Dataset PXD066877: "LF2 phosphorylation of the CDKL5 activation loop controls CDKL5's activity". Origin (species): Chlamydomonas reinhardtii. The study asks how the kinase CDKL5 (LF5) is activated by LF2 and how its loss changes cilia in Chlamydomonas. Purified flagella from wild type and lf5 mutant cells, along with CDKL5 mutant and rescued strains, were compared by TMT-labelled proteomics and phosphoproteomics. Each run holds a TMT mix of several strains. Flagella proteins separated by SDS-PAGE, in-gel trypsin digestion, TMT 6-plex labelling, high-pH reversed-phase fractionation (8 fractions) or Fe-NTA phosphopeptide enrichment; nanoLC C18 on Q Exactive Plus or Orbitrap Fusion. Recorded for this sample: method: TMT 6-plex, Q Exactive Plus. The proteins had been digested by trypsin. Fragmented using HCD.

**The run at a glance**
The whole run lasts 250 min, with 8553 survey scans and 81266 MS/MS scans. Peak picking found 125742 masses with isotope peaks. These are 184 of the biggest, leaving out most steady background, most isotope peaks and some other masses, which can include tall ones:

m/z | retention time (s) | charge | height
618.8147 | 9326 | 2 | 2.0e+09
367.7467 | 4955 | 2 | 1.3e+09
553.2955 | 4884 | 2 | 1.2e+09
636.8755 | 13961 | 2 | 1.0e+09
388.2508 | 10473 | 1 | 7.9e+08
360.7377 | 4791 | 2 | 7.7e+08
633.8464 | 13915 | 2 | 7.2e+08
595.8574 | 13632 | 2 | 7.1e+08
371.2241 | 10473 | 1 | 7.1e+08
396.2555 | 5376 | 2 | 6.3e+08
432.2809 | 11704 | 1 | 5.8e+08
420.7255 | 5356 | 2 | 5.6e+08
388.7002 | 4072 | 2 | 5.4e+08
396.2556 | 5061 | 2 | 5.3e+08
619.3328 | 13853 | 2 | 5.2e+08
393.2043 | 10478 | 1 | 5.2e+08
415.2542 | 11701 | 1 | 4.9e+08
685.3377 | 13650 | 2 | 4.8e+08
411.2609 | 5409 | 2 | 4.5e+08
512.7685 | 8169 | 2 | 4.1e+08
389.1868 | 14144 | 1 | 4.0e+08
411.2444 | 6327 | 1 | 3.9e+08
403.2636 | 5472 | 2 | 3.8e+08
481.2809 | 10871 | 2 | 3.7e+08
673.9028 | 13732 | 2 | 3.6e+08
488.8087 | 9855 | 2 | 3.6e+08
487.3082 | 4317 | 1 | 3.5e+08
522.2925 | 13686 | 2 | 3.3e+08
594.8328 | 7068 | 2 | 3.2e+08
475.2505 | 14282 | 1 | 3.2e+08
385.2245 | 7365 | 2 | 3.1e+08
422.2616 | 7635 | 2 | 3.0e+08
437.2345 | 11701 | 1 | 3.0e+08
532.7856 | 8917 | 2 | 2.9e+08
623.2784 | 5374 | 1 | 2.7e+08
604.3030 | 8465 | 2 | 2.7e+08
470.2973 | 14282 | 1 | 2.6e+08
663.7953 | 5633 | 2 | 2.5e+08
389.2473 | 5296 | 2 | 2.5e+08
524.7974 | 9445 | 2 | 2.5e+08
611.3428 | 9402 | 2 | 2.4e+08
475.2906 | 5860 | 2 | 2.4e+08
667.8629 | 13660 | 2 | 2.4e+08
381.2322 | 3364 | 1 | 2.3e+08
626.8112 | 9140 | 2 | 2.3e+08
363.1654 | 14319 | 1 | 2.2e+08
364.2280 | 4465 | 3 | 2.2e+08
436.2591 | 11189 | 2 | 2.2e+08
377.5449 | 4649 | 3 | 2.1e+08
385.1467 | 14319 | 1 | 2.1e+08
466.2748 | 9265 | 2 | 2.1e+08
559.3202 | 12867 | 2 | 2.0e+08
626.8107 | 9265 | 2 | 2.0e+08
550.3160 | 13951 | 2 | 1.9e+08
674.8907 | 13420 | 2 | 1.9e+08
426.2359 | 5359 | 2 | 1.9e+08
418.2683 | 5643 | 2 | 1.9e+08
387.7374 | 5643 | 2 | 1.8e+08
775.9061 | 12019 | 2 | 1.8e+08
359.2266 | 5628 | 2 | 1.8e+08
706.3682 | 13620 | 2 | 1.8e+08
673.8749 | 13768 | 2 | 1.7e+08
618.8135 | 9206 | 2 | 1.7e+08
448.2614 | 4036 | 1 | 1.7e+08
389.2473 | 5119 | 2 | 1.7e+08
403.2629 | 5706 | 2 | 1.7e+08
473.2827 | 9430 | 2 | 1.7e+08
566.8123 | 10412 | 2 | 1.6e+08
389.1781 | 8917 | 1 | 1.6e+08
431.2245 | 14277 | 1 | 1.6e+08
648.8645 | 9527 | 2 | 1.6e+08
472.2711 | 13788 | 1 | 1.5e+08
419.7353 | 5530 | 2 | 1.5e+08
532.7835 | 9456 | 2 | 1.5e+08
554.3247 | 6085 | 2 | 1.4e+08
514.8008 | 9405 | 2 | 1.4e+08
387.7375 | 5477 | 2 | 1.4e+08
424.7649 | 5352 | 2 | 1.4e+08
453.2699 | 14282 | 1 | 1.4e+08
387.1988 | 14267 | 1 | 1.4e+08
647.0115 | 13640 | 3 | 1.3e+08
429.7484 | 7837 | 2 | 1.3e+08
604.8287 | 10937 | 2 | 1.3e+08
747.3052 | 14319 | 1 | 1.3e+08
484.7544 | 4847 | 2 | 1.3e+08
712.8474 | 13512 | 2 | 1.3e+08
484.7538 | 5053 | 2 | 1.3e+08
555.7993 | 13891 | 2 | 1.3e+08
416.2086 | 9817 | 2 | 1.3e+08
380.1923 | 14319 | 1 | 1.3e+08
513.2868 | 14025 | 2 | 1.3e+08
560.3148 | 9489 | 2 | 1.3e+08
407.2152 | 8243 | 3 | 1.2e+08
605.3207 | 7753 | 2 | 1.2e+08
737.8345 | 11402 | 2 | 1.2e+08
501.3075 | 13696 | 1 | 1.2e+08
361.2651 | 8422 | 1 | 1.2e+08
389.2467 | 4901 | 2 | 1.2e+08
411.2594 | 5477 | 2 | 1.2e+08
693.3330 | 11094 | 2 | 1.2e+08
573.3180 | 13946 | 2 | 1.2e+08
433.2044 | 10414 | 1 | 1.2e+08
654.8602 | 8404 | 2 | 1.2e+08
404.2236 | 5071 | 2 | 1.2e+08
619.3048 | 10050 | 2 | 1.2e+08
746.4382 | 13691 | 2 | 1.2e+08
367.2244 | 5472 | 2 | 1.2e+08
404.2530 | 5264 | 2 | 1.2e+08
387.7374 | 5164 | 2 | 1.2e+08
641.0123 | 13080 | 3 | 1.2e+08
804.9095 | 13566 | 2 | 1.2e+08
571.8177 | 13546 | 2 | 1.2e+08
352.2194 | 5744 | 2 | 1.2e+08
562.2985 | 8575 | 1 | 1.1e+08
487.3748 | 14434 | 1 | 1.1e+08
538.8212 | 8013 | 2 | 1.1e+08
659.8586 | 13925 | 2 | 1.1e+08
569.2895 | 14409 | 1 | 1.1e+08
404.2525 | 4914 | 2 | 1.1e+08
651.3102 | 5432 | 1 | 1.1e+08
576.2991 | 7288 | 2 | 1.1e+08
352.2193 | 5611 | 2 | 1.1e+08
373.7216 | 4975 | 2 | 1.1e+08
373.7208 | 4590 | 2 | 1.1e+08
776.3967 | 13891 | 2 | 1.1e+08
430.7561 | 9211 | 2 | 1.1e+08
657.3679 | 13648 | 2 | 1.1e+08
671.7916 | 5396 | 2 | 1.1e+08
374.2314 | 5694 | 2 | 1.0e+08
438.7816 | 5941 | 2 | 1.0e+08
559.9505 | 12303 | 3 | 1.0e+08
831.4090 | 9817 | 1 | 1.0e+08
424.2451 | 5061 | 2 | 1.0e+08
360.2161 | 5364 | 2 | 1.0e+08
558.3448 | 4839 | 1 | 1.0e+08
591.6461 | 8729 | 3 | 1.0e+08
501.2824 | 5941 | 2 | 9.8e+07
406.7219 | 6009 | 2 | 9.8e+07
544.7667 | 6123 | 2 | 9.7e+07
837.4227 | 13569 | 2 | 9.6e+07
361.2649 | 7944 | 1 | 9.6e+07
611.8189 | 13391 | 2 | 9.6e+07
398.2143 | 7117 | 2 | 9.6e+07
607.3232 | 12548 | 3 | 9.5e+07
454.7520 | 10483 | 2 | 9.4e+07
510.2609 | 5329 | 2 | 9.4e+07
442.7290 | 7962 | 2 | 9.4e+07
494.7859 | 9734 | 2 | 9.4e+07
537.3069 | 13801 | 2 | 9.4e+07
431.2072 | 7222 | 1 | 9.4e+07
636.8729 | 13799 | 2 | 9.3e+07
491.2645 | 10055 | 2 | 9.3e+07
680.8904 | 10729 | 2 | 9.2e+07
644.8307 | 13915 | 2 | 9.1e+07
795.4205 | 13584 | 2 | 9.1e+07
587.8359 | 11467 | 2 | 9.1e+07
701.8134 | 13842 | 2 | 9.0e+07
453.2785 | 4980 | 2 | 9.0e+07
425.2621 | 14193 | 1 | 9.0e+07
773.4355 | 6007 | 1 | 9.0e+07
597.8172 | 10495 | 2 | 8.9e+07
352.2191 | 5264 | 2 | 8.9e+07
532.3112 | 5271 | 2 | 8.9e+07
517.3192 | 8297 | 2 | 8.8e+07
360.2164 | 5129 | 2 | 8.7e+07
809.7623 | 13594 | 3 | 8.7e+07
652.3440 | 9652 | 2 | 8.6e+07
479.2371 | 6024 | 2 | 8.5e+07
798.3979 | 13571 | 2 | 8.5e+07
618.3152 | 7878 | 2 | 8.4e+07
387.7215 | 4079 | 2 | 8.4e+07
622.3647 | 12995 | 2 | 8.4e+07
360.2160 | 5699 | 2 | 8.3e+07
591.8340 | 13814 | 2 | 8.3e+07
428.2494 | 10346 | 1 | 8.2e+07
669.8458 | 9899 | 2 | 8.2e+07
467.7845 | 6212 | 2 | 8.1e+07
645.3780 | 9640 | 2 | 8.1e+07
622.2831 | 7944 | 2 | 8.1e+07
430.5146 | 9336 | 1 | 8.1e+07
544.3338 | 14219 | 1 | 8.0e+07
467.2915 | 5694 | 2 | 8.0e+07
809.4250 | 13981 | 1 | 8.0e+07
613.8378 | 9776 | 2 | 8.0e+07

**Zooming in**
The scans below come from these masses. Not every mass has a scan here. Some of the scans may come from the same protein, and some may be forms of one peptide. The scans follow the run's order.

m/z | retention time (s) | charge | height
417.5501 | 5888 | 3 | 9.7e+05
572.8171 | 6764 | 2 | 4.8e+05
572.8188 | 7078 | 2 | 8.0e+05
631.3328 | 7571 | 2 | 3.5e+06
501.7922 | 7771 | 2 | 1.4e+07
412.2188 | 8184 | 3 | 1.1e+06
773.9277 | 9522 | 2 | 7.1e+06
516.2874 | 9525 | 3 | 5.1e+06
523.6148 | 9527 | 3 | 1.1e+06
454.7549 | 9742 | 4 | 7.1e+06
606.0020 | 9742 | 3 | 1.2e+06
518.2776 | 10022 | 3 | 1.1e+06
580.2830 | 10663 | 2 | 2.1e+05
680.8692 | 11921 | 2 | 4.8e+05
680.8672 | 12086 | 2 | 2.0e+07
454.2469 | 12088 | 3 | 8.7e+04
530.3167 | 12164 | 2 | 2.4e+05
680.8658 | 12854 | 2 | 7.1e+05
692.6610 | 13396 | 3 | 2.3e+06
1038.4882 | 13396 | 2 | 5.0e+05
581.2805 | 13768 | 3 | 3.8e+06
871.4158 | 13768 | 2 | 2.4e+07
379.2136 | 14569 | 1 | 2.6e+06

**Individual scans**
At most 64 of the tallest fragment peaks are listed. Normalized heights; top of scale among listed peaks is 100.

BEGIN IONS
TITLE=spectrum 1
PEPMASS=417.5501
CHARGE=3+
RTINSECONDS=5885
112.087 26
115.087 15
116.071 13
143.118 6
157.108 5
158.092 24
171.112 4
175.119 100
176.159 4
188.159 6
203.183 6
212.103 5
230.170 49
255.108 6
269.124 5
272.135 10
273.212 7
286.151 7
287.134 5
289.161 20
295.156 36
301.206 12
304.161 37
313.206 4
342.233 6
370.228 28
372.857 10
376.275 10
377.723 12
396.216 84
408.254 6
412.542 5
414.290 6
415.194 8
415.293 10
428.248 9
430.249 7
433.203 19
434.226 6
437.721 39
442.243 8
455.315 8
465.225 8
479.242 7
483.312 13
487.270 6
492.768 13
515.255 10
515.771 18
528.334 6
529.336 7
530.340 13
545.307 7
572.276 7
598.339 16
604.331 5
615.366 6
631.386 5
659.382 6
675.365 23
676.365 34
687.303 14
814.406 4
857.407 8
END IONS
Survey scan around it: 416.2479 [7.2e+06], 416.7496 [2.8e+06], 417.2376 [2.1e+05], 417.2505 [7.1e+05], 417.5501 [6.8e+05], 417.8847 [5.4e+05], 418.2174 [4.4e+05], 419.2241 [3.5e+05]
Identified fragments: {"immonium R-NH3": 112.09, "y1-H2O": 157.11, "y1-NH3": 158.09, "y1": 175.12, "cleaved tag": 230.17, "y2-H2O": 286.15, "y2-NH3": 287.13, "y4²⁺": 295.16, "y2": 304.16, "b2-CH4SO": 370.23, "precursor-CH4SO³⁺": 396.22, "y3-H2O": 415.19, "y3": 433.20, "b2": 434.23, "y7²⁺": 437.72, "int GLDR": 442.24, "b3-CH4SO": 483.31, "y4-NH3": 572.28, "b4-CH4SO": 598.34, "y5-NH3": 687.30, "y7-NH3": 857.41}
Peptide candidates: {"(tmt)-M(ox)GLDREER": "probable"}

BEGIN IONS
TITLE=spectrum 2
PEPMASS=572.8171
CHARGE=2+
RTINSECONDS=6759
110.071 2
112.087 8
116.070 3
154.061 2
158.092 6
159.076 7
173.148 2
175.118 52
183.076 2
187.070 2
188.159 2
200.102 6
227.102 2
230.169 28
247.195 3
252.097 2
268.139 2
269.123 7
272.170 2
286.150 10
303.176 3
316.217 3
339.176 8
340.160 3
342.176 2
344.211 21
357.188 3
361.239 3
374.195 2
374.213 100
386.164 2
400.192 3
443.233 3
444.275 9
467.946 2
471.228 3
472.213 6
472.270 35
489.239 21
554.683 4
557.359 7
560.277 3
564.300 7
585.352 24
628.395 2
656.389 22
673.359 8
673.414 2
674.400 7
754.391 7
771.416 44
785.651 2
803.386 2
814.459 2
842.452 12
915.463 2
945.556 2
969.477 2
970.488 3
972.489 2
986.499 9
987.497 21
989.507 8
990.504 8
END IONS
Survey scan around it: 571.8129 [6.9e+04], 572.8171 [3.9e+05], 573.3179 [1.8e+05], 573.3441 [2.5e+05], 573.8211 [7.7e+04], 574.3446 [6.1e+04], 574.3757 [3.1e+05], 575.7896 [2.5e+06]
Identified fragments: {"immonium R-NH3": 112.09, "y1-NH3": 158.09, "int AN(deam)-CO": 159.08, "y1": 175.12, "int AN(deam)": 187.07, "int AQ": 200.10, "cleaved tag": 230.17, "y2-NH3": 286.15, "y2": 303.18, "a1": 316.22, "b1": 344.21, "y3-NH3": 357.19, "y3": 374.21, "int AN(deam)AQ": 386.16, "a2": 444.28, "y4-H2O": 471.23, "y4-NH3": 472.21, "b2": 472.27, "y4": 489.24, "a3": 557.36, "y5": 560.28, "precursor-NH3²⁺": 564.30, "b3": 585.35, "a4": 628.40, "b4": 656.39, "y6": 673.36, "b5-NH3": 754.39, "b5": 771.42, "a6": 814.46, "b6": 842.45}
Peptide candidates: {"(tmt)-NQLAN(deam)AQR": "confident"}

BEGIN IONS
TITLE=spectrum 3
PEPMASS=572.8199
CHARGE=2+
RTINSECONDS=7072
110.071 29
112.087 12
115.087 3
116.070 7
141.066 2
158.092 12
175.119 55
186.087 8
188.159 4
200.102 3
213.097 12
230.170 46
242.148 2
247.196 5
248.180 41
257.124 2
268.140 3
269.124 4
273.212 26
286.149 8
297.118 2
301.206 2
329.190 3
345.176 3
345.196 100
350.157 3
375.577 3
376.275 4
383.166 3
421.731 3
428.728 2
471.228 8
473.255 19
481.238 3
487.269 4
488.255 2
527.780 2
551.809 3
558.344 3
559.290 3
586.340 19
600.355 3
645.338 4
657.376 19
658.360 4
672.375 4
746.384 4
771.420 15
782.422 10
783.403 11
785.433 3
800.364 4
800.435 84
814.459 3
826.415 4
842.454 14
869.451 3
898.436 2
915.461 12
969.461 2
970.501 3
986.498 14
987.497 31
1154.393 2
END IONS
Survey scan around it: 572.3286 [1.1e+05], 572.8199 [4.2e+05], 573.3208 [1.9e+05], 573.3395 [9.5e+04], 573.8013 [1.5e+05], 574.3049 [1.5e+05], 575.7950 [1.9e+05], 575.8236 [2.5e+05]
Same precursor as scan 2, but 5 min later. A modification may sit on another residue here, which would move the fragments between the two sites. The peaks in common include that scan's b5, b6 and y1.
Identified fragments: {"immonium R-NH3": 112.09, "y1-NH3": 158.09, "y1": 175.12, "int AN": 186.09, "int AQ": 200.10, "cleaved tag": 230.17, "int QL": 242.15, "int ANA": 257.12, "y2-NH3": 286.15, "b1": 345.20, "y4-NH3": 471.23, "b2": 473.26, "y4": 488.26, "a3": 558.34, "y5": 559.29, "b3": 586.34, "b4": 657.38, "y6": 672.38, "b5": 771.42, "y7-NH3": 783.40, "y7": 800.44, "a6": 814.46, "b6": 842.45, "b7": 970.50}
Peptide candidates: {"(tmt)-N(deam)QLANAQR": "confident"}

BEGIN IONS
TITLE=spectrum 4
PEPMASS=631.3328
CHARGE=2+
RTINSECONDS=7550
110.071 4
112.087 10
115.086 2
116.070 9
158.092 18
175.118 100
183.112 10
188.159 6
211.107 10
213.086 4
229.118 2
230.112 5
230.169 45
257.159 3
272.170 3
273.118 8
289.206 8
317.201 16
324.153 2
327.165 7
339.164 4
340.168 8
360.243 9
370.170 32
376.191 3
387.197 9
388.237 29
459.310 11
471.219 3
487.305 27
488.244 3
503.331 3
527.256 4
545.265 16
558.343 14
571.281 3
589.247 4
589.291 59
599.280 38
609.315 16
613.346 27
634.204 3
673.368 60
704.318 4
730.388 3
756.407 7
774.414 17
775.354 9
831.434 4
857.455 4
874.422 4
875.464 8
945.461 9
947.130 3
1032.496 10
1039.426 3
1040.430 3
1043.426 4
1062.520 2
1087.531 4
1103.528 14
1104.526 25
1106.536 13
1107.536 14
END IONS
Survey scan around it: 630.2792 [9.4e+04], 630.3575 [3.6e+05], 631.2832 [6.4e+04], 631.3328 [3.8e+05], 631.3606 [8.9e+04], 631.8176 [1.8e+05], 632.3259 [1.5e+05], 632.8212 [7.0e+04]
Identified fragments: {"immonium R-NH3": 112.09, "y1-NH3": 158.09, "y1": 175.12, "int PD": 213.09, "cleaved tag": 230.17, "y2-NH3": 273.12, "a1": 289.21, "b1": 317.20, "a2": 360.24, "y3-NH3": 370.17, "y3": 387.20, "b2": 388.24, "a3": 459.31, "y4-NH3": 471.22, "b3": 487.31, "y4": 488.24, "b4": 558.34, "y5-H2O": 571.28, "y5": 589.29, "b5": 673.37, "y6": 704.32, "b6-H2O": 756.41, "b6": 774.41, "y7": 775.35, "b7-H2O": 857.46, "y8": 874.42, "b7": 875.46, "y9": 945.46}
Peptide candidates: {"(tmt)-SAVADTTPDR": "confident"}

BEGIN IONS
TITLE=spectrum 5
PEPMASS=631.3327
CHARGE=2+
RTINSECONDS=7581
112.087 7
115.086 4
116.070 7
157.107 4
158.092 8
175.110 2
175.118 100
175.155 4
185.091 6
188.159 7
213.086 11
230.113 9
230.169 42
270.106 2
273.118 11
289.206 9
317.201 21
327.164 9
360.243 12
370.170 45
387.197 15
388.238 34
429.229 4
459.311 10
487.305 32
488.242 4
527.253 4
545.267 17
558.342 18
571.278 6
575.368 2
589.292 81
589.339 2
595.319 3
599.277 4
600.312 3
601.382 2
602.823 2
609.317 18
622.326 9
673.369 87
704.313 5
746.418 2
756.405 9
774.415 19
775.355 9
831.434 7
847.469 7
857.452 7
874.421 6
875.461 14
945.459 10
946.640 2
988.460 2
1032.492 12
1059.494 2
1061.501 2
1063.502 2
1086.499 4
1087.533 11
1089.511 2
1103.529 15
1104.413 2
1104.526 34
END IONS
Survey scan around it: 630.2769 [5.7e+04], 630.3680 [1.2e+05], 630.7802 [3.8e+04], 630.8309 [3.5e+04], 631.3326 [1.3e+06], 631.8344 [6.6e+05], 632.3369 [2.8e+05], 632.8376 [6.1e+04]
Same precursor as scan 4. Shared peaks include that scan's y1, y3, y4, y5, y6, y7, y8 and y9.
Identified fragments: {"immonium R-NH3": 112.09, "y1-H2O": 157.11, "y1-NH3": 158.09, "y1": 175.12, "int PD-CO": 185.09, "int PD": 213.09, "cleaved tag": 230.17, "y2-NH3": 273.12, "a1": 289.21, "b1": 317.20, "a2": 360.24, "y3-NH3": 370.17, "y3": 387.20, "b2": 388.24, "a3": 459.31, "b3": 487.31, "y4": 488.24, "b4": 558.34, "y5-H2O": 571.28, "y5": 589.29, "precursor-H2O²⁺": 622.33, "b5": 673.37, "y6": 704.31, "a6": 746.42, "b6-H2O": 756.41, "b6": 774.42, "y7": 775.36, "a7": 847.47, "b7-H2O": 857.45, "y8": 874.42, "b7": 875.46, "y9": 945.46, "b9": 1087.53}
Peptide candidates: {"(tmt)-SAVADTTPDR": "confident"}

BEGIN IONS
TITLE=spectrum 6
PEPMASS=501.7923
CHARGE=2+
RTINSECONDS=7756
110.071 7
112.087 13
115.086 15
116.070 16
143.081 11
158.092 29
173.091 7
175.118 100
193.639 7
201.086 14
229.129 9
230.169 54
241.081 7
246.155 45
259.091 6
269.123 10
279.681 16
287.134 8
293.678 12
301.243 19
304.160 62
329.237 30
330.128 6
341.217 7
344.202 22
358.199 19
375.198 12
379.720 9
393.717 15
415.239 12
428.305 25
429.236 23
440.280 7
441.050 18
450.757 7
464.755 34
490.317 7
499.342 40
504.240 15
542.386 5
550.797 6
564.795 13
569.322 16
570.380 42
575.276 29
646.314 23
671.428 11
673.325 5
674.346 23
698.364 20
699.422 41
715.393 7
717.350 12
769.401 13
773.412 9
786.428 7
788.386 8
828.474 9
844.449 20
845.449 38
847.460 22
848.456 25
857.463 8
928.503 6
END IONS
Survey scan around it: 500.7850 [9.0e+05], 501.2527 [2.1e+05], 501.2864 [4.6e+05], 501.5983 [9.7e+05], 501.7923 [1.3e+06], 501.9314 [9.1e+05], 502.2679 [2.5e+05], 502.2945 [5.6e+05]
Identified fragments: {"immonium R-NH3": 112.09, "y1-NH3": 158.09, "y1": 175.12, "cleaved tag": 230.17, "y2-NH3": 287.13, "a1": 301.24, "y2": 304.16, "b1": 329.24, "int AEE": 330.13, "b2": 428.31, "b3": 499.34, "y4": 504.24, "a4": 542.39, "b4": 570.38, "y5": 575.28, "a5": 671.43, "y6": 674.35, "b5": 699.42}
Peptide candidates: {"(tmt)-VVAAEER": "probable"}

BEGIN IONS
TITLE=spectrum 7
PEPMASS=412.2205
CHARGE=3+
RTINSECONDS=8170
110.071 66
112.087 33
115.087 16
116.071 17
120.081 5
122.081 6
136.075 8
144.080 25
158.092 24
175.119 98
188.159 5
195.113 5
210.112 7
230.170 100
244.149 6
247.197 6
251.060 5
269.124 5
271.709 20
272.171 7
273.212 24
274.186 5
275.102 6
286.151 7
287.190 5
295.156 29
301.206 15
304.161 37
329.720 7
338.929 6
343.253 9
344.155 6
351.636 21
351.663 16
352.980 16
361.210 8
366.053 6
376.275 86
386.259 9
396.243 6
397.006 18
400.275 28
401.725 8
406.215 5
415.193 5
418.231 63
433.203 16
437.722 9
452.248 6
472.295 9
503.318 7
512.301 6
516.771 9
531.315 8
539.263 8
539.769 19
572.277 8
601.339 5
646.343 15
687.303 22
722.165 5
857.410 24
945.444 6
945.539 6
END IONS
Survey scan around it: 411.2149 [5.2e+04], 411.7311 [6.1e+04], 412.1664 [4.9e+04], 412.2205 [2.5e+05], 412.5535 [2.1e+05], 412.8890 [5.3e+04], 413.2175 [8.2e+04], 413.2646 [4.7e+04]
Compared with scan 1, the neutral mass is about 15.99 Da lighter. Recurring here: that scan's y1, y2, y3, y4²⁺ and y7²⁺. Moved by the same mass: scan 1's b2 to 418.23.
Identified fragments: {"immonium R-NH3": 112.09, "y1-NH3": 158.09, "y1": 175.12, "cleaved tag": 230.17, "y2-H2O": 286.15, "y4²⁺": 295.16, "y2": 304.16, "y5-NH3²⁺": 344.16, "b1": 361.21, "b5²⁺": 401.73, "precursor-H2O³⁺": 406.22, "y3-H2O": 415.19, "b2": 418.23, "y3": 433.20, "y7²⁺": 437.72, "a3": 503.32, "b3": 531.32, "y4-NH3": 572.28, "b4": 646.34, "y5-NH3": 687.30, "y7-NH3": 857.41}
Peptide candidates: {"(tmt)-MGLDREER": "probable"}

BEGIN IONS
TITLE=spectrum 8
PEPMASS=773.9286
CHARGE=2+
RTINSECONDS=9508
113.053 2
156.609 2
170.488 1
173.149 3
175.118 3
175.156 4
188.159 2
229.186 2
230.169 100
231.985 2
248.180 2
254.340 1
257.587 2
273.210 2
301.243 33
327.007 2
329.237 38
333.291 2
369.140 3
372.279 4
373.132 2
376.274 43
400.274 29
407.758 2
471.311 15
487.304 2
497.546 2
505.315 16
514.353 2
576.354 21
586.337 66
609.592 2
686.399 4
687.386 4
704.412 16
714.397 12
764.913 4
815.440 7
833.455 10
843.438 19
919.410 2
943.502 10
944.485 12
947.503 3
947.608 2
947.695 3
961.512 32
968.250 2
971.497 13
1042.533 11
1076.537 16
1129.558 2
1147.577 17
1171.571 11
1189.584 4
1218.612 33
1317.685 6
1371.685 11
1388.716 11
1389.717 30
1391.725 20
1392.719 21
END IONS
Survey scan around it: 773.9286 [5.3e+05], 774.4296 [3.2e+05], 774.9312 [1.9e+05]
Identified fragments: {"cleaved tag": 230.17, "a1": 301.24, "b1": 329.24, "a2": 372.28, "int DQE": 373.13, "y1": 376.27, "b2": 400.27, "b3": 471.31, "y2-H2O": 487.30, "y2": 505.32, "y3": 576.35, "b4": 586.34, "y4-H2O": 686.40, "y4-NH3": 687.39, "y4": 704.41, "b5": 714.40, "precursor-H2O²⁺": 764.91, "y5-H2O": 815.44, "y5": 833.46, "b6": 843.44, "y6-H2O": 943.50, "y6-NH3": 944.49, "y6": 961.51, "b7": 971.50, "b8": 1042.53, "y7": 1076.54, "y8-H2O": 1129.56, "y8": 1147.58, "b9": 1171.57, "y9": 1218.61}
Peptide candidates: {"(tmt)-VAADQEQAEK(tmt)": "confident"}

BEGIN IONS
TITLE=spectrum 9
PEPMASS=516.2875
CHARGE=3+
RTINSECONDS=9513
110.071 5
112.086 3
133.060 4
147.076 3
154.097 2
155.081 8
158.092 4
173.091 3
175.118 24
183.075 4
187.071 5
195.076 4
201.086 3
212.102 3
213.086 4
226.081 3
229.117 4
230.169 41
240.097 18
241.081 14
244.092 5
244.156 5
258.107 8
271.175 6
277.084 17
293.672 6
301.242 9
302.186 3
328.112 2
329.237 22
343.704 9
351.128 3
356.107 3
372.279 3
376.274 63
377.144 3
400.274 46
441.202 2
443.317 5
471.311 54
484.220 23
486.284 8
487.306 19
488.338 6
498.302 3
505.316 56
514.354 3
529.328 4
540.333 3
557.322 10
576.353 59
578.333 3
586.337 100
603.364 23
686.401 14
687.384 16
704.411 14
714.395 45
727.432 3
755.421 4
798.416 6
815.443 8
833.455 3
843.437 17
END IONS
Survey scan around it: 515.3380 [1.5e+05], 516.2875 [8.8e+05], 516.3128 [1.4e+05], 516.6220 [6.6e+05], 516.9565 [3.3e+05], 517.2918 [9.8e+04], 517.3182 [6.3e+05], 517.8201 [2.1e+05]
Same neutral mass as scan 8, at another charge and at about the same time. The peaks in common include scan 8's b4, b5, b6, y1, y2, y3, y4 and y5.
Identified fragments: {"int AE-CO": 173.09, "int AE-H2O": 183.08, "int AD": 187.07, "int AE": 201.09, "cleaved tag": 230.17, "int QE-H2O": 240.10, "int DQ": 244.09, "y2-H2O²⁺": 244.16, "int QE": 258.11, "a1": 301.24, "b1": 329.24, "y4-H2O²⁺": 343.70, "a2": 372.28, "y1": 376.27, "b2": 400.27, "a3": 443.32, "b3": 471.31, "y2-H2O": 487.31, "y2": 505.32, "y3": 576.35, "b4": 586.34, "y4-H2O": 686.40, "y4-NH3": 687.38, "y4": 704.41, "b5": 714.40, "y5-H2O": 815.44, "y5": 833.46, "b6": 843.44}
Peptide candidates: {"(tmt)-VAADQEQAEK(tmt)": "confident"}

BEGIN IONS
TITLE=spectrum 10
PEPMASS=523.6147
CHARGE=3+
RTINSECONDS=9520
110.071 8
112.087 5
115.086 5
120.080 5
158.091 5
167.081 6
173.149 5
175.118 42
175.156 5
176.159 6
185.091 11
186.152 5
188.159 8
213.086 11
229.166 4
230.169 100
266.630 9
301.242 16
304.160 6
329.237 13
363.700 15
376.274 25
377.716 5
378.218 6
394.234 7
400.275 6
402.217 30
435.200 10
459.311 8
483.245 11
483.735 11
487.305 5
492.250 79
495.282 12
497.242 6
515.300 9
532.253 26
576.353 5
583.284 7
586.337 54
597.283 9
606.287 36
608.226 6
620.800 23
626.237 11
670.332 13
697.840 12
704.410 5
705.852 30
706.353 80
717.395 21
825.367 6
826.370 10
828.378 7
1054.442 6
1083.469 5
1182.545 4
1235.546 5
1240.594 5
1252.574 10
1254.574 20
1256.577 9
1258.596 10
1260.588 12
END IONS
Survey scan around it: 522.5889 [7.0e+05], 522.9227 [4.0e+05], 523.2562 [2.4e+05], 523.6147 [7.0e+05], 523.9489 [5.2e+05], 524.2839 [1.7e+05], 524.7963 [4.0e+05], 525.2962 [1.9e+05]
Relative to scan 8, this peptide measures about 21.98 Da heavier. The peaks in common include scan 8's b1, b2, b4, y1, y3 and y4. Shifted by that mass: that scan's y9 to 1240.59.
Identified fragments: {"cleaved tag": 230.17, "a1": 301.24, "b1": 329.24, "y1": 376.27, "b2": 400.28, "y6-H2O²⁺": 483.25, "y6-NH3²⁺": 483.74, "y2-H2O": 487.31, "y6²⁺": 492.25, "y3": 576.35, "b4": 586.34, "y9²⁺": 620.80, "y4": 704.41, "y9": 1240.59}
Peptide candidates: {"(tmt)-VAADQEQAEK(tmt) and a sodium ion in place of a proton (+21.982 Da), position not fixed by the fragments": "probable"}

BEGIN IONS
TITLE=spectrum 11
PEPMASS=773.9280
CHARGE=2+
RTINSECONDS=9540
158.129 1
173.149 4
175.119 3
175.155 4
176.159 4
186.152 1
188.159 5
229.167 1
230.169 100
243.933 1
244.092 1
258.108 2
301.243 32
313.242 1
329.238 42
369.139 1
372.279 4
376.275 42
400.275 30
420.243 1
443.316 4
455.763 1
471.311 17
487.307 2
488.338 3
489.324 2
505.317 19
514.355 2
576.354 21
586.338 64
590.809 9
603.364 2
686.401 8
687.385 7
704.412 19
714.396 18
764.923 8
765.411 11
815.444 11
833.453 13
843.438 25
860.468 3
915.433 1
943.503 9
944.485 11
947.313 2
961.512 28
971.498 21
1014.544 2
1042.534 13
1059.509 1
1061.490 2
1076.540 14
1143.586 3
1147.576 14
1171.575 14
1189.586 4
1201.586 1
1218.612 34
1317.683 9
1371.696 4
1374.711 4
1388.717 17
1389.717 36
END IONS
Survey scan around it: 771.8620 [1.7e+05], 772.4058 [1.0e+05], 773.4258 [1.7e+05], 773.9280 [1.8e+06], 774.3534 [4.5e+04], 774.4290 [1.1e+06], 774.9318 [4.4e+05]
Same neutral mass as scan 9, at another charge and at about the same time. Recurring here: scan 9's b4, b5, b6, y1, y2, y3, y4 and y5.
Identified fragments: {"cleaved tag": 230.17, "int DQ": 244.09, "int QE": 258.11, "a1": 301.24, "b1": 329.24, "a2": 372.28, "y1": 376.28, "b2": 400.28, "a3": 443.32, "b3": 471.31, "y2-H2O": 487.31, "y2": 505.32, "y3": 576.35, "b4": 586.34, "y4-H2O": 686.40, "y4-NH3": 687.39, "y4": 704.41, "b5": 714.40, "precursor-H2O²⁺": 764.92, "precursor-NH3²⁺": 765.41, "y5-H2O": 815.44, "y5": 833.45, "b6": 843.44, "y6-H2O": 943.50, "y6-NH3": 944.49, "y6": 961.51, "b7": 971.50, "a8": 1014.54, "b8": 1042.53, "y7-NH3": 1059.51, "y7": 1076.54, "a9": 1143.59, "y8": 1147.58, "b9": 1171.58, "y9-NH3": 1201.59, "y9": 1218.61}
Peptide candidates: {"(tmt)-VAADQEQAEK(tmt)": "confident"}

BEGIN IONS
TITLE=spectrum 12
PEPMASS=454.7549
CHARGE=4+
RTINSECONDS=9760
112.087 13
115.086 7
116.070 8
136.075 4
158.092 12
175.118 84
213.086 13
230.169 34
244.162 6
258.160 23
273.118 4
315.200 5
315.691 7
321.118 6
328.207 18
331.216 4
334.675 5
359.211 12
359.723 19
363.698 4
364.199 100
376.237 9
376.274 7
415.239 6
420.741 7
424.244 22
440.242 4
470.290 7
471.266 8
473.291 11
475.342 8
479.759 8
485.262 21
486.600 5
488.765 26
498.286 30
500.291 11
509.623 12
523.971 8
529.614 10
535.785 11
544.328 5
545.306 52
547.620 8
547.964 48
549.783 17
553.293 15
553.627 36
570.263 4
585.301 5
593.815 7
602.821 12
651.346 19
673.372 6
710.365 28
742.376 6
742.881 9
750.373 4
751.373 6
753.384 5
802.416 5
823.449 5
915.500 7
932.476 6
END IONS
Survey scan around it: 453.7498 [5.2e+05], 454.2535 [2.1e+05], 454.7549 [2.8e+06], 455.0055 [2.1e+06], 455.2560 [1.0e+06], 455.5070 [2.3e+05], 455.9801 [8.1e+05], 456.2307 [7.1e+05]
Identified fragments: {"immonium R-NH3": 112.09, "y1-NH3": 158.09, "y1": 175.12, "int PD": 213.09, "cleaved tag": 230.17, "b2²⁺": 258.16, "y2-NH3": 273.12, "y3-H2O²⁺": 315.20, "y3-NH3²⁺": 315.69, "a1": 331.22, "b1": 359.21, "y4²⁺": 359.72, "b4²⁺": 364.20, "y5-H2O²⁺": 415.24, "b5²⁺": 420.74, "y5²⁺": 424.24, "int K(tmt)D": 473.29, "y6-H2O²⁺": 479.76, "b6²⁺": 485.26, "y10³⁺": 486.60, "y6²⁺": 488.77, "b2-NH3": 498.29, "b9³⁺": 509.62, "int AK(tmt)D": 544.33, "y7²⁺": 545.31, "b10³⁺": 547.96, "b7²⁺": 549.78, "b8²⁺": 585.30, "y8-H2O²⁺": 593.82, "y8²⁺": 602.82, "y9²⁺": 651.35, "int EAK(tmt)D": 673.37, "b4-NH3": 710.37, "b5-NH3": 823.45}
Peptide candidates: {"(tmt)-ERPDLEEAK(tmt)DR": "confident"}

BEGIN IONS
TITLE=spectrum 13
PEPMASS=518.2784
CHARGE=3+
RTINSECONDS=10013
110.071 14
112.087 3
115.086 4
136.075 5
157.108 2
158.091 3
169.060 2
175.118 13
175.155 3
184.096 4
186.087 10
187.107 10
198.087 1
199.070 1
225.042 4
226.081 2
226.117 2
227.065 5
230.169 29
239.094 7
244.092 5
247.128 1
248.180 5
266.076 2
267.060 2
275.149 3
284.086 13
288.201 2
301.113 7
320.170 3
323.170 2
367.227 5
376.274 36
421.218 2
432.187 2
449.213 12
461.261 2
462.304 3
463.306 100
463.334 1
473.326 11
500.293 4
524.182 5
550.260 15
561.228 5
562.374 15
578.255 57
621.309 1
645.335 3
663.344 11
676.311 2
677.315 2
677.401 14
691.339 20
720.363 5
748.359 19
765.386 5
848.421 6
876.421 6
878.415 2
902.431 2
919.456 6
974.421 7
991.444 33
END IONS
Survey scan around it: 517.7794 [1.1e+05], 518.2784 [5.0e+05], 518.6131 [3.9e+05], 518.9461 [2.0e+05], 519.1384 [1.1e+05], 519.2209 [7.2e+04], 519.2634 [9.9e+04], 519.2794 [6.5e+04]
Identified fragments: {"immonium R-NH3": 112.09, "immonium Y": 136.08, "int GQ-CO": 158.09, "int GQ": 186.09, "int VS": 187.11, "cleaved tag": 230.17, "int QD": 244.09, "int GQD": 301.11, "b2": 320.17, "y1": 376.27, "a3": 421.22, "b3-NH3": 432.19, "b3": 449.21, "y2": 463.31, "a4": 550.26, "b4-NH3": 561.23, "y3": 562.37, "b4": 578.26, "a5": 663.34, "y4": 677.40, "b5": 691.34, "a6": 720.36, "b6": 748.36, "a7": 848.42, "b7": 876.42, "b8-NH3": 974.42, "b8": 991.44}
Peptide candidates: {"RYEEIGQDVSK(tmt)": "confident"}

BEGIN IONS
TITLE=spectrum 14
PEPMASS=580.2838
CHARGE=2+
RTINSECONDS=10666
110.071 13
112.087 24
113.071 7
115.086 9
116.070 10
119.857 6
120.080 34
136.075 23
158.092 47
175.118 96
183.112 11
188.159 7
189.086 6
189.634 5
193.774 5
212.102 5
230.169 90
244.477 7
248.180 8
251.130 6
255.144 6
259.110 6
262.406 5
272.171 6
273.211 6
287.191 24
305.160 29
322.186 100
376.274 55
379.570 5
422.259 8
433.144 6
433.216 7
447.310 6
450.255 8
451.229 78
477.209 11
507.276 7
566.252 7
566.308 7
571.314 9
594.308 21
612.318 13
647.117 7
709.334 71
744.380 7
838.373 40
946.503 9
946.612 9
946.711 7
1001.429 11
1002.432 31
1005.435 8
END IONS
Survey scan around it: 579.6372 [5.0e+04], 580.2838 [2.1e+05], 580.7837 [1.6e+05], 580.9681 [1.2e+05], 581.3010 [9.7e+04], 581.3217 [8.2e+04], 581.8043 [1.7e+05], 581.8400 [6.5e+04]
Identified fragments: {"immonium R-NH3": 112.09, "immonium F": 120.08, "immonium Y": 136.08, "y1-NH3": 158.09, "y1": 175.12, "cleaved tag": 230.17, "b1": 287.19, "y2-NH3": 305.16, "y2": 322.19, "a2": 422.26, "y3-H2O": 433.22, "b2": 450.26, "y3": 451.23, "b3": 507.28, "y4": 566.25, "a4": 566.31, "b4": 594.31, "b5": 709.33, "b6": 838.37}
Peptide candidates: {"(tmt)-GYGSN(deam)EFR": "confident"}

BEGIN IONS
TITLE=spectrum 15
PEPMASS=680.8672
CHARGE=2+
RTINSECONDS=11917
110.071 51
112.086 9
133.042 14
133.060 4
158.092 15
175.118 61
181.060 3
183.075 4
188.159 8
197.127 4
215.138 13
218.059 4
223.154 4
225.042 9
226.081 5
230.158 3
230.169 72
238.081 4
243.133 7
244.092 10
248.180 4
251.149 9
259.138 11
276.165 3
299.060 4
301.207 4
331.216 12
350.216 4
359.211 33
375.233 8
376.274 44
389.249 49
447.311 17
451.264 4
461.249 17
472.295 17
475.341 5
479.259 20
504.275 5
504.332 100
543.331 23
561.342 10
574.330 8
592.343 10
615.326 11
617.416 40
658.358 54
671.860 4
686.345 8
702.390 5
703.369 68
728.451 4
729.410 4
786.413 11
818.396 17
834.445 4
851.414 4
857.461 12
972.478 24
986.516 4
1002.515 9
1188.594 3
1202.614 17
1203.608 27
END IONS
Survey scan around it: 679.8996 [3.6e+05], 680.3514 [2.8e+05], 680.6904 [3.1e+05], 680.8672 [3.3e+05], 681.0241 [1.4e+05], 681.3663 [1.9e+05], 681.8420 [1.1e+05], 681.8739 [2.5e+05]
Identified fragments: {"immonium R-NH3": 112.09, "y1-NH3": 158.09, "y1": 175.12, "int LT-H2O": 197.13, "int LT": 215.14, "cleaved tag": 230.17, "int DQ": 244.09, "y2-NH3": 259.14, "y2": 276.17, "a1": 331.22, "b1": 359.21, "y3": 389.25, "b2": 472.30, "y4": 504.28, "b3": 543.33, "b4": 658.36, "precursor-H2O²⁺": 671.86, "y6-NH3": 686.35, "y6": 703.37, "b5": 786.41, "y7": 818.40, "b7": 972.48, "y9": 1002.52}
Peptide candidates: {"(tmt)-ELADQADLTR": "confident"}

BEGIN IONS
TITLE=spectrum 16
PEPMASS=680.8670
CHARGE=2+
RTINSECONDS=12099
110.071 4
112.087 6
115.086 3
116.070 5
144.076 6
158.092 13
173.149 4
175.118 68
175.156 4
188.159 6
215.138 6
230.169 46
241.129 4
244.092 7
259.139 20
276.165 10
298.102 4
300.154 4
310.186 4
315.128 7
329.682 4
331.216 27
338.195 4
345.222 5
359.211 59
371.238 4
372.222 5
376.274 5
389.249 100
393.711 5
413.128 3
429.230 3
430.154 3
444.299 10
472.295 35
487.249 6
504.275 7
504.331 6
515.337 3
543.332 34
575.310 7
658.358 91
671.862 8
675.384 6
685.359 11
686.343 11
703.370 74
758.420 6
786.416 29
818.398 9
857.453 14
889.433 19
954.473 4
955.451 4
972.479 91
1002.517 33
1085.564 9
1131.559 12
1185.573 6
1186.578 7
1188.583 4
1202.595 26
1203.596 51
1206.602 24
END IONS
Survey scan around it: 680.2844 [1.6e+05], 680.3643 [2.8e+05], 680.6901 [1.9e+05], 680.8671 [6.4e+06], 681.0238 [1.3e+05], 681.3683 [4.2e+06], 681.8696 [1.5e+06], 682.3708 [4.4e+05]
The same precursor as scan 15, but 3 min later. The peaks in common include scan 15's b7, y1, y2, y3, y4, y6, y7 and y9.
Identified fragments: {"immonium R-NH3": 112.09, "y1-NH3": 158.09, "y1": 175.12, "int LT": 215.14, "cleaved tag": 230.17, "int DQ": 244.09, "y2-NH3": 259.14, "y2": 276.17, "int LAD": 300.15, "int ADQ": 315.13, "a1": 331.22, "b1": 359.21, "y3-H2O": 371.24, "y3-NH3": 372.22, "y3": 389.25, "int DQAD": 430.15, "a2": 444.30, "b2": 472.30, "y4-NH3": 487.25, "y4": 504.28, "a3": 515.34, "b3": 543.33, "y5": 575.31, "b4": 658.36, "precursor-H2O²⁺": 671.86, "y6-H2O": 685.36, "y6-NH3": 686.34, "y6": 703.37, "a5": 758.42, "b5": 786.42, "y7": 818.40, "b6": 857.45, "y8": 889.43, "b7-H2O": 954.47, "b7-NH3": 955.45, "b7": 972.48, "y9": 1002.52, "b8": 1085.56}
Peptide candidates: {"(tmt)-ELADQADLTR": "confident"}

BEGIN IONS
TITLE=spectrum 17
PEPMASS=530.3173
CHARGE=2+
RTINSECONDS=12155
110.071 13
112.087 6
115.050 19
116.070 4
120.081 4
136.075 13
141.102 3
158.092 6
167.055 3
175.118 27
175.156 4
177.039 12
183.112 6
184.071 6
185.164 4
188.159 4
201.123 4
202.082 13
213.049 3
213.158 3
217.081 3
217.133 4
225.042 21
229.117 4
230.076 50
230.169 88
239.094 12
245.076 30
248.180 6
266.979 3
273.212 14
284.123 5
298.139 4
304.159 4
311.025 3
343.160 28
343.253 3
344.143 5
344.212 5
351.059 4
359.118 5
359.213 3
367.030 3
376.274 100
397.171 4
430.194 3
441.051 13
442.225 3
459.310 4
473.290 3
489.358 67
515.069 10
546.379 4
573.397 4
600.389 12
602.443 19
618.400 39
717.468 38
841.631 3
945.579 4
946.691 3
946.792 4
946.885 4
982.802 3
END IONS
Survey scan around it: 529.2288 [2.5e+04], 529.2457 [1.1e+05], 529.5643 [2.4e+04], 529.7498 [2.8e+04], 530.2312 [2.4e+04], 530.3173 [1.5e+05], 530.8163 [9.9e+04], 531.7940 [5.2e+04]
Identified fragments: {"int IV-CO": 185.16, "int DI-CO": 201.12, "a2": 202.08, "b2-NH3": 213.05, "int IV": 213.16, "int DI": 229.12, "b2": 230.08, "cleaved tag": 230.17, "b3": 343.16, "y1": 376.27, "b4": 442.23, "y6²⁺": 473.29, "y2": 489.36, "y3-H2O": 600.39, "y3": 618.40, "y4": 717.47, "y6": 945.58}
Peptide candidates: {"NDIVEIK(tmt)": "confident"}

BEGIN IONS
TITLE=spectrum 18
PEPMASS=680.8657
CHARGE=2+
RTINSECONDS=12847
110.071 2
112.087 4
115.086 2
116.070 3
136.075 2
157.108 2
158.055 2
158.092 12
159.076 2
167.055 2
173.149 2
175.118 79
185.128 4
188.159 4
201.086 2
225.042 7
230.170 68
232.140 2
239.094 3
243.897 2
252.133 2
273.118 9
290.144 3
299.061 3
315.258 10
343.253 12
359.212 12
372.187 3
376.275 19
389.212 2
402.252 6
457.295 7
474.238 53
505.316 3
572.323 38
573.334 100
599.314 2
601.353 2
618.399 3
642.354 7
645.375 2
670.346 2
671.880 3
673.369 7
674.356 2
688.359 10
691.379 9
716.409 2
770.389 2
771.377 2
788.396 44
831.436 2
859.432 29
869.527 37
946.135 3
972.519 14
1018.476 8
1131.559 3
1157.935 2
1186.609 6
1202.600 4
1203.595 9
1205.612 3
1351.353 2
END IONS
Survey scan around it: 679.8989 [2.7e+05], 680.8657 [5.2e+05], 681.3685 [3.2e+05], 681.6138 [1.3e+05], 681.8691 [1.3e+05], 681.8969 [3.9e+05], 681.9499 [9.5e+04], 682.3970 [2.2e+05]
Identified fragments: {"immonium R-NH3": 112.09, "y1-H2O": 157.11, "y1-NH3": 158.09, "y1": 175.12, "int AL": 185.13, "cleaved tag": 230.17, "y2-NH3": 273.12, "y2": 290.14, "a1": 315.26, "b1": 343.25, "y3-NH3": 372.19, "y3": 389.21, "b2": 457.30, "b3": 572.32, "y5": 573.33, "a4": 645.38, "y6-H2O": 670.35, "b4": 673.37, "y6": 688.36, "b5-H2O": 770.39, "b5": 788.40, "a6": 831.44, "b6": 859.43, "b7": 972.52, "y9": 1018.48, "b9": 1186.61}
Peptide candidates: {"(tmt)-LNDTN(deam)ALVDR": "confident"}

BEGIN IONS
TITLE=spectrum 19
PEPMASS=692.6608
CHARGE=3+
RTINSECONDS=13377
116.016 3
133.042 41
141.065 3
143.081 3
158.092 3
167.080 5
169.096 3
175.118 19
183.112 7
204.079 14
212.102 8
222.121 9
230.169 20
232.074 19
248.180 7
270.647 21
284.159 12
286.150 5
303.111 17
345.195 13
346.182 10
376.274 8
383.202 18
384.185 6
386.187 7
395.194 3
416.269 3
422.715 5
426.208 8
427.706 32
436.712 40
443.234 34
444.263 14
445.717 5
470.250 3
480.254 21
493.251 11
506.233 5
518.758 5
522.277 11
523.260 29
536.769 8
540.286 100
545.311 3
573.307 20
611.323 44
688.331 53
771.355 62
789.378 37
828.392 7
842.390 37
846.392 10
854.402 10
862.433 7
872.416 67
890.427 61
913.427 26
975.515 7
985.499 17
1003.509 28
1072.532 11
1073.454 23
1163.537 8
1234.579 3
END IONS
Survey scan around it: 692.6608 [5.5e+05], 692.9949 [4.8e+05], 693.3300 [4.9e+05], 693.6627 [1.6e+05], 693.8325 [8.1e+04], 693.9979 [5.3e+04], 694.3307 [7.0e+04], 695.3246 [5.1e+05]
Identified fragments: {"immonium C(cam)": 133.04, "int AA": 143.08, "y1-NH3": 158.09, "int AP": 169.10, "y1": 175.12, "int C(cam)A-CO": 204.08, "int PGG": 212.10, "y5²⁺": 222.12, "cleaved tag": 230.17, "int C(cam)A": 232.07, "y6²⁺": 270.65, "int C(cam)AA": 303.11, "b1": 345.20, "y4": 346.18, "a2": 416.27, "y5-NH3": 426.21, "y5": 443.23, "b2": 444.26, "y6-NH3": 523.26, "y6": 540.29, "a3": 545.31, "b3": 573.31, "y7": 611.32, "b4": 688.33, "y8": 771.36, "b5": 789.38, "y9": 842.39, "a6": 862.43, "b6-H2O": 872.42, "b6": 890.43, "y10": 913.43, "a7": 975.52, "b7-H2O": 985.50, "b7": 1003.51, "y11": 1073.45, "b8": 1163.54, "b9": 1234.58}
Peptide candidates: {"(tmt)-DVEDTTLC(cam)AAC(cam)APPGGGR": "confident"}

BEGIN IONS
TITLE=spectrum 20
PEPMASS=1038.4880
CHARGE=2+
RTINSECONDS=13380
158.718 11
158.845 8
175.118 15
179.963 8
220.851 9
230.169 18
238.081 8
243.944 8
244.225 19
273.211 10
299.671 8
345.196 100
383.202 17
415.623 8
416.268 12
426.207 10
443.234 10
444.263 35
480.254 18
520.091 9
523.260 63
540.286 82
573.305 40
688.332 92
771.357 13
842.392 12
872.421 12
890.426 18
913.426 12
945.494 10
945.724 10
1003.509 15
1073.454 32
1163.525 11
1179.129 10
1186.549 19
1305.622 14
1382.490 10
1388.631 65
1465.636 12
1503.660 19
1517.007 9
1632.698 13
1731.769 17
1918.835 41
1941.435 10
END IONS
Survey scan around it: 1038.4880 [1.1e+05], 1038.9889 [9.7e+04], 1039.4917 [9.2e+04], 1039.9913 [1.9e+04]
Same neutral mass as scan 19, in a different charge state and at about the same time. The peaks in common include that scan's b7, y1, y5, y6, y8, y9, y10 and y11.
Identified fragments: {"y1": 175.12, "cleaved tag": 230.17, "b1": 345.20, "a2": 416.27, "y5-NH3": 426.21, "y5": 443.23, "b2": 444.26, "y6-NH3": 523.26, "y6": 540.29, "b3": 573.31, "b4": 688.33, "y8": 771.36, "y9": 842.39, "b6-H2O": 872.42, "b6": 890.43, "y10": 913.43, "b7": 1003.51, "y11": 1073.45, "y12": 1186.55, "b10": 1305.62, "y14": 1388.63, "b11": 1465.64, "y15": 1503.66, "y16": 1632.70, "y17": 1731.77}
Peptide candidates: {"(tmt)-DVEDTTLC(cam)AAC(cam)APPGGGR": "confident"}

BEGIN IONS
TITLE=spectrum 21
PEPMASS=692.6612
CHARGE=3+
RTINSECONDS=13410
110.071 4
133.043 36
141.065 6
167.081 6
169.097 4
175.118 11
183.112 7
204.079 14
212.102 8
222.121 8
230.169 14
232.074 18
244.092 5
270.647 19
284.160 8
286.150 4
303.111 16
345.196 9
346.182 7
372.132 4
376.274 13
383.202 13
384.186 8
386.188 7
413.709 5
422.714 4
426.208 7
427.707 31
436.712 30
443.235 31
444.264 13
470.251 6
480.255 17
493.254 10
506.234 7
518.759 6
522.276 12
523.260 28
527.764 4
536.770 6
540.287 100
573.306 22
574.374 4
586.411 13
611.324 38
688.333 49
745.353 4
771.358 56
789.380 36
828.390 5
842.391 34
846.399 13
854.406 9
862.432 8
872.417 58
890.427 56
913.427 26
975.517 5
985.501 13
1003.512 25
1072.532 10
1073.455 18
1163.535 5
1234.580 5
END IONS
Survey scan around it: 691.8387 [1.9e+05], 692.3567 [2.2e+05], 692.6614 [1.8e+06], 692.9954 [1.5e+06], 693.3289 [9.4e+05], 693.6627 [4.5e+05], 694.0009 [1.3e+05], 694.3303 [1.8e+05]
The same neutral mass as scan 20, at another charge and at about the same time. Recurring here: that scan's b7, y1, y5, y6, y8, y9, y10 and y11.
Identified fragments: {"immonium C(cam)": 133.04, "int AP": 169.10, "y1": 175.12, "int C(cam)A-CO": 204.08, "int PGG": 212.10, "y5²⁺": 222.12, "cleaved tag": 230.17, "int C(cam)A": 232.07, "y6²⁺": 270.65, "int C(cam)AA": 303.11, "b1": 345.20, "y4": 346.18, "y5-NH3": 426.21, "y5": 443.24, "b2": 444.26, "y6-NH3": 523.26, "y6": 540.29, "b3": 573.31, "y7": 611.32, "b4": 688.33, "y8": 771.36, "b5": 789.38, "y9": 842.39, "a6": 862.43, "b6-H2O": 872.42, "b6": 890.43, "y10": 913.43, "a7": 975.52, "b7-H2O": 985.50, "b7": 1003.51, "y11": 1073.46, "b8": 1163.54, "b9": 1234.58}
Peptide candidates: {"(tmt)-DVEDTTLC(cam)AAC(cam)APPGGGR": "confident"}

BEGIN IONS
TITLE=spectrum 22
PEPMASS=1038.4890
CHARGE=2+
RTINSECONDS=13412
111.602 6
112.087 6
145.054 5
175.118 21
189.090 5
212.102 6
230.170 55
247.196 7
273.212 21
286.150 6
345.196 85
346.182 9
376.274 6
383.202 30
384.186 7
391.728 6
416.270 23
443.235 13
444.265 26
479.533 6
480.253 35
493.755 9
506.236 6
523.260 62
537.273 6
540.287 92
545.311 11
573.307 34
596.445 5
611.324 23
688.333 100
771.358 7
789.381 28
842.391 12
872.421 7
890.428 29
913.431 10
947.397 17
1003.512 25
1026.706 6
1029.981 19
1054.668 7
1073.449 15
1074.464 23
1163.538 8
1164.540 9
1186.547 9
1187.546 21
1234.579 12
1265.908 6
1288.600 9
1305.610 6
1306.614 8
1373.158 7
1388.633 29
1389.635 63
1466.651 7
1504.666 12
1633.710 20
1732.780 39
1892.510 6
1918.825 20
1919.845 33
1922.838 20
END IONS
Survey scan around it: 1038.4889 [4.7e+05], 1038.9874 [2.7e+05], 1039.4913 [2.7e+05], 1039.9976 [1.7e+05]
Same neutral mass as scan 21, at another charge and at about the same time. The peaks in common include scan 21's y4, y5, y6, y7, y8, y9, y10 and y11.
Identified fragments: {"immonium R-NH3": 112.09, "y1": 175.12, "int PGG": 212.10, "cleaved tag": 230.17, "b1": 345.20, "y4": 346.18, "a2": 416.27, "y5": 443.24, "b2": 444.27, "y6-NH3": 523.26, "y6": 540.29, "a3": 545.31, "b3": 573.31, "y7": 611.32, "b4": 688.33, "y8": 771.36, "b5": 789.38, "y9": 842.39, "b6-H2O": 872.42, "b6": 890.43, "y10": 913.43, "b7": 1003.51, "precursor-NH3²⁺": 1029.98, "y11": 1073.45, "b8": 1163.54, "b8 iso1": 1164.54, "y12": 1186.55, "b9": 1234.58, "b10": 1305.61, "b10 iso1": 1306.61, "y14": 1388.63}
Peptide candidates: {"(tmt)-DVEDTTLC(cam)AAC(cam)APPGGGR": "confident"}

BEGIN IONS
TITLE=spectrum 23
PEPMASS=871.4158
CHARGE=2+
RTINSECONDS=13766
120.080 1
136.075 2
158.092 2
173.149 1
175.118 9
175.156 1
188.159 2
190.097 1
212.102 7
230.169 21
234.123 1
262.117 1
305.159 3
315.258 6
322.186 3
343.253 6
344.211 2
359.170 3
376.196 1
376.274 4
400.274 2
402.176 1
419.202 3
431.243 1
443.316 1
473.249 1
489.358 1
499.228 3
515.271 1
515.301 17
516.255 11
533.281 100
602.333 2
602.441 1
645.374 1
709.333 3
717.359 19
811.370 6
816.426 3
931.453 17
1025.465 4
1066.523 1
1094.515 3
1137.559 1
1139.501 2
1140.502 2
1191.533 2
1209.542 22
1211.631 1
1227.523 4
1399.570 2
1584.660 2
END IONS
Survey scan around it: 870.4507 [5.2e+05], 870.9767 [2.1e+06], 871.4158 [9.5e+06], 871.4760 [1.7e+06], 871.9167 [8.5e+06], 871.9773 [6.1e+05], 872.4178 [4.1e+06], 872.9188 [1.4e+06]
Identified fragments: {"immonium F": 120.08, "immonium Y": 136.08, "y1-NH3": 158.09, "y1": 175.12, "int PN": 212.10, "cleaved tag": 230.17, "int NF-CO": 234.12, "int NF": 262.12, "y2-NH3": 305.16, "a1": 315.26, "y2": 322.19, "b1": 343.25, "int PNF": 359.17, "b2": 400.27, "y3-NH3": 419.20, "y4-H2O": 515.27, "b3": 515.30, "y4-NH3": 516.26, "y4": 533.28, "b4": 602.33, "b5": 717.36, "y6": 811.37, "b6": 816.43, "b7": 931.45, "y8": 1025.47, "a8": 1066.52, "b8": 1094.52, "b9-H2O": 1191.53, "b9": 1209.54, "y10": 1227.52, "y12": 1399.57}
Peptide candidates: {"(tmt)-LGDSDVDYDPNFR": "confident"}

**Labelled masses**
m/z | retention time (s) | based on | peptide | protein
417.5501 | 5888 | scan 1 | (tmt)-M(ox)GLDREER | AAA+ ATPase domain-containing protein (A0A2K3CYE9)
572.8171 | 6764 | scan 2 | (tmt)-NQLAN(deam)AQR | AAA+ ATPase domain-containing protein (A0A2K3CYE9)
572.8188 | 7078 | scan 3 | (tmt)-N(deam)QLANAQR | AAA+ ATPase domain-containing protein (A0A2K3CYE9)
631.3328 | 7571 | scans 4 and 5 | (tmt)-SAVADTTPDR | AAA+ ATPase domain-containing protein (A0A2K3CYE9)
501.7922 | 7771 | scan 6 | (tmt)-VVAAEER | AAA+ ATPase domain-containing protein (A0A2K3CYE9)
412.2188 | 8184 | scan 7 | (tmt)-MGLDREER | AAA+ ATPase domain-containing protein (A0A2K3CYE9)
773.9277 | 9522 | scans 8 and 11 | (tmt)-VAADQEQAEK(tmt) | AAA+ ATPase domain-containing protein (A0A2K3CYE9)
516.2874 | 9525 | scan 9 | (tmt)-VAADQEQAEK(tmt) | AAA+ ATPase domain-containing protein (A0A2K3CYE9)
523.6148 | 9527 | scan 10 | (tmt)-VAADQEQAEK(tmt), carrying a sodium ion in place of a proton (+21.982 Da) at an undetermined site | AAA+ ATPase domain-containing protein (A0A2K3CYE9)
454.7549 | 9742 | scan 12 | (tmt)-ERPDLEEAK(tmt)DR | AAA+ ATPase domain-containing protein (A0A2K3CYE9)
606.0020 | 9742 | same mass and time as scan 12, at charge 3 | (tmt)-ERPDLEEAK(tmt)DR | AAA+ ATPase domain-containing protein (A0A2K3CYE9)
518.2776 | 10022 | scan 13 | RYEEIGQDVSK(tmt) | AAA+ ATPase domain-containing protein (A0A2K3CYE9)
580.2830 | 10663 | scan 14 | (tmt)-GYGSN(deam)EFR | AAA+ ATPase domain-containing protein (A0A2K3CYE9)
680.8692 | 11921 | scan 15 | (tmt)-ELADQADLTR | AAA+ ATPase domain-containing protein (A0A2K3CYE9)
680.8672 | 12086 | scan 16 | (tmt)-ELADQADLTR | AAA+ ATPase domain-containing protein (A0A2K3CYE9)
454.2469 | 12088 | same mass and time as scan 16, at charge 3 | (tmt)-ELADQADLTR | AAA+ ATPase domain-containing protein (A0A2K3CYE9)
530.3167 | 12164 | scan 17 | NDIVEIK(tmt) | AAA+ ATPase domain-containing protein (A0A2K3CYE9)
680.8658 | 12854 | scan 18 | (tmt)-LNDTN(deam)ALVDR | AAA+ ATPase domain-containing protein (A0A2K3CYE9)
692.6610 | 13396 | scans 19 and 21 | (tmt)-DVEDTTLC(cam)AAC(cam)APPGGGR | AAA+ ATPase domain-containing protein (A0A2K3CYE9)
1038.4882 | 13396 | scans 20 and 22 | (tmt)-DVEDTTLC(cam)AAC(cam)APPGGGR | AAA+ ATPase domain-containing protein (A0A2K3CYE9)
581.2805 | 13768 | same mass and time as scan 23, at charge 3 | (tmt)-LGDSDVDYDPNFR | AAA+ ATPase domain-containing protein (A0A2K3CYE9)
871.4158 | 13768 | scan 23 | (tmt)-LGDSDVDYDPNFR | AAA+ ATPase domain-containing protein (A0A2K3CYE9)
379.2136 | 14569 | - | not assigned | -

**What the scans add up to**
- Scans 1, 2, 3, 4, 5, 6, 7, 8, 9, 10, 11, 12, 13, 14, 15, 16, 17, 18, 19, 20, 21, 22 and 23: 13 peptides of AAA+ ATPase domain-containing protein (CHLRE_14g627576v5, A0A2K3CYE9). These scans cover residues 1865-1874, 2250-2267, 2430-2448, 2527-2534, 2749-2758, 2784-2793, 2797-2803, 2843-2849, 2988-2995, 2999-3008, 3204-3216 and 3260-3270 of its 4191 residues.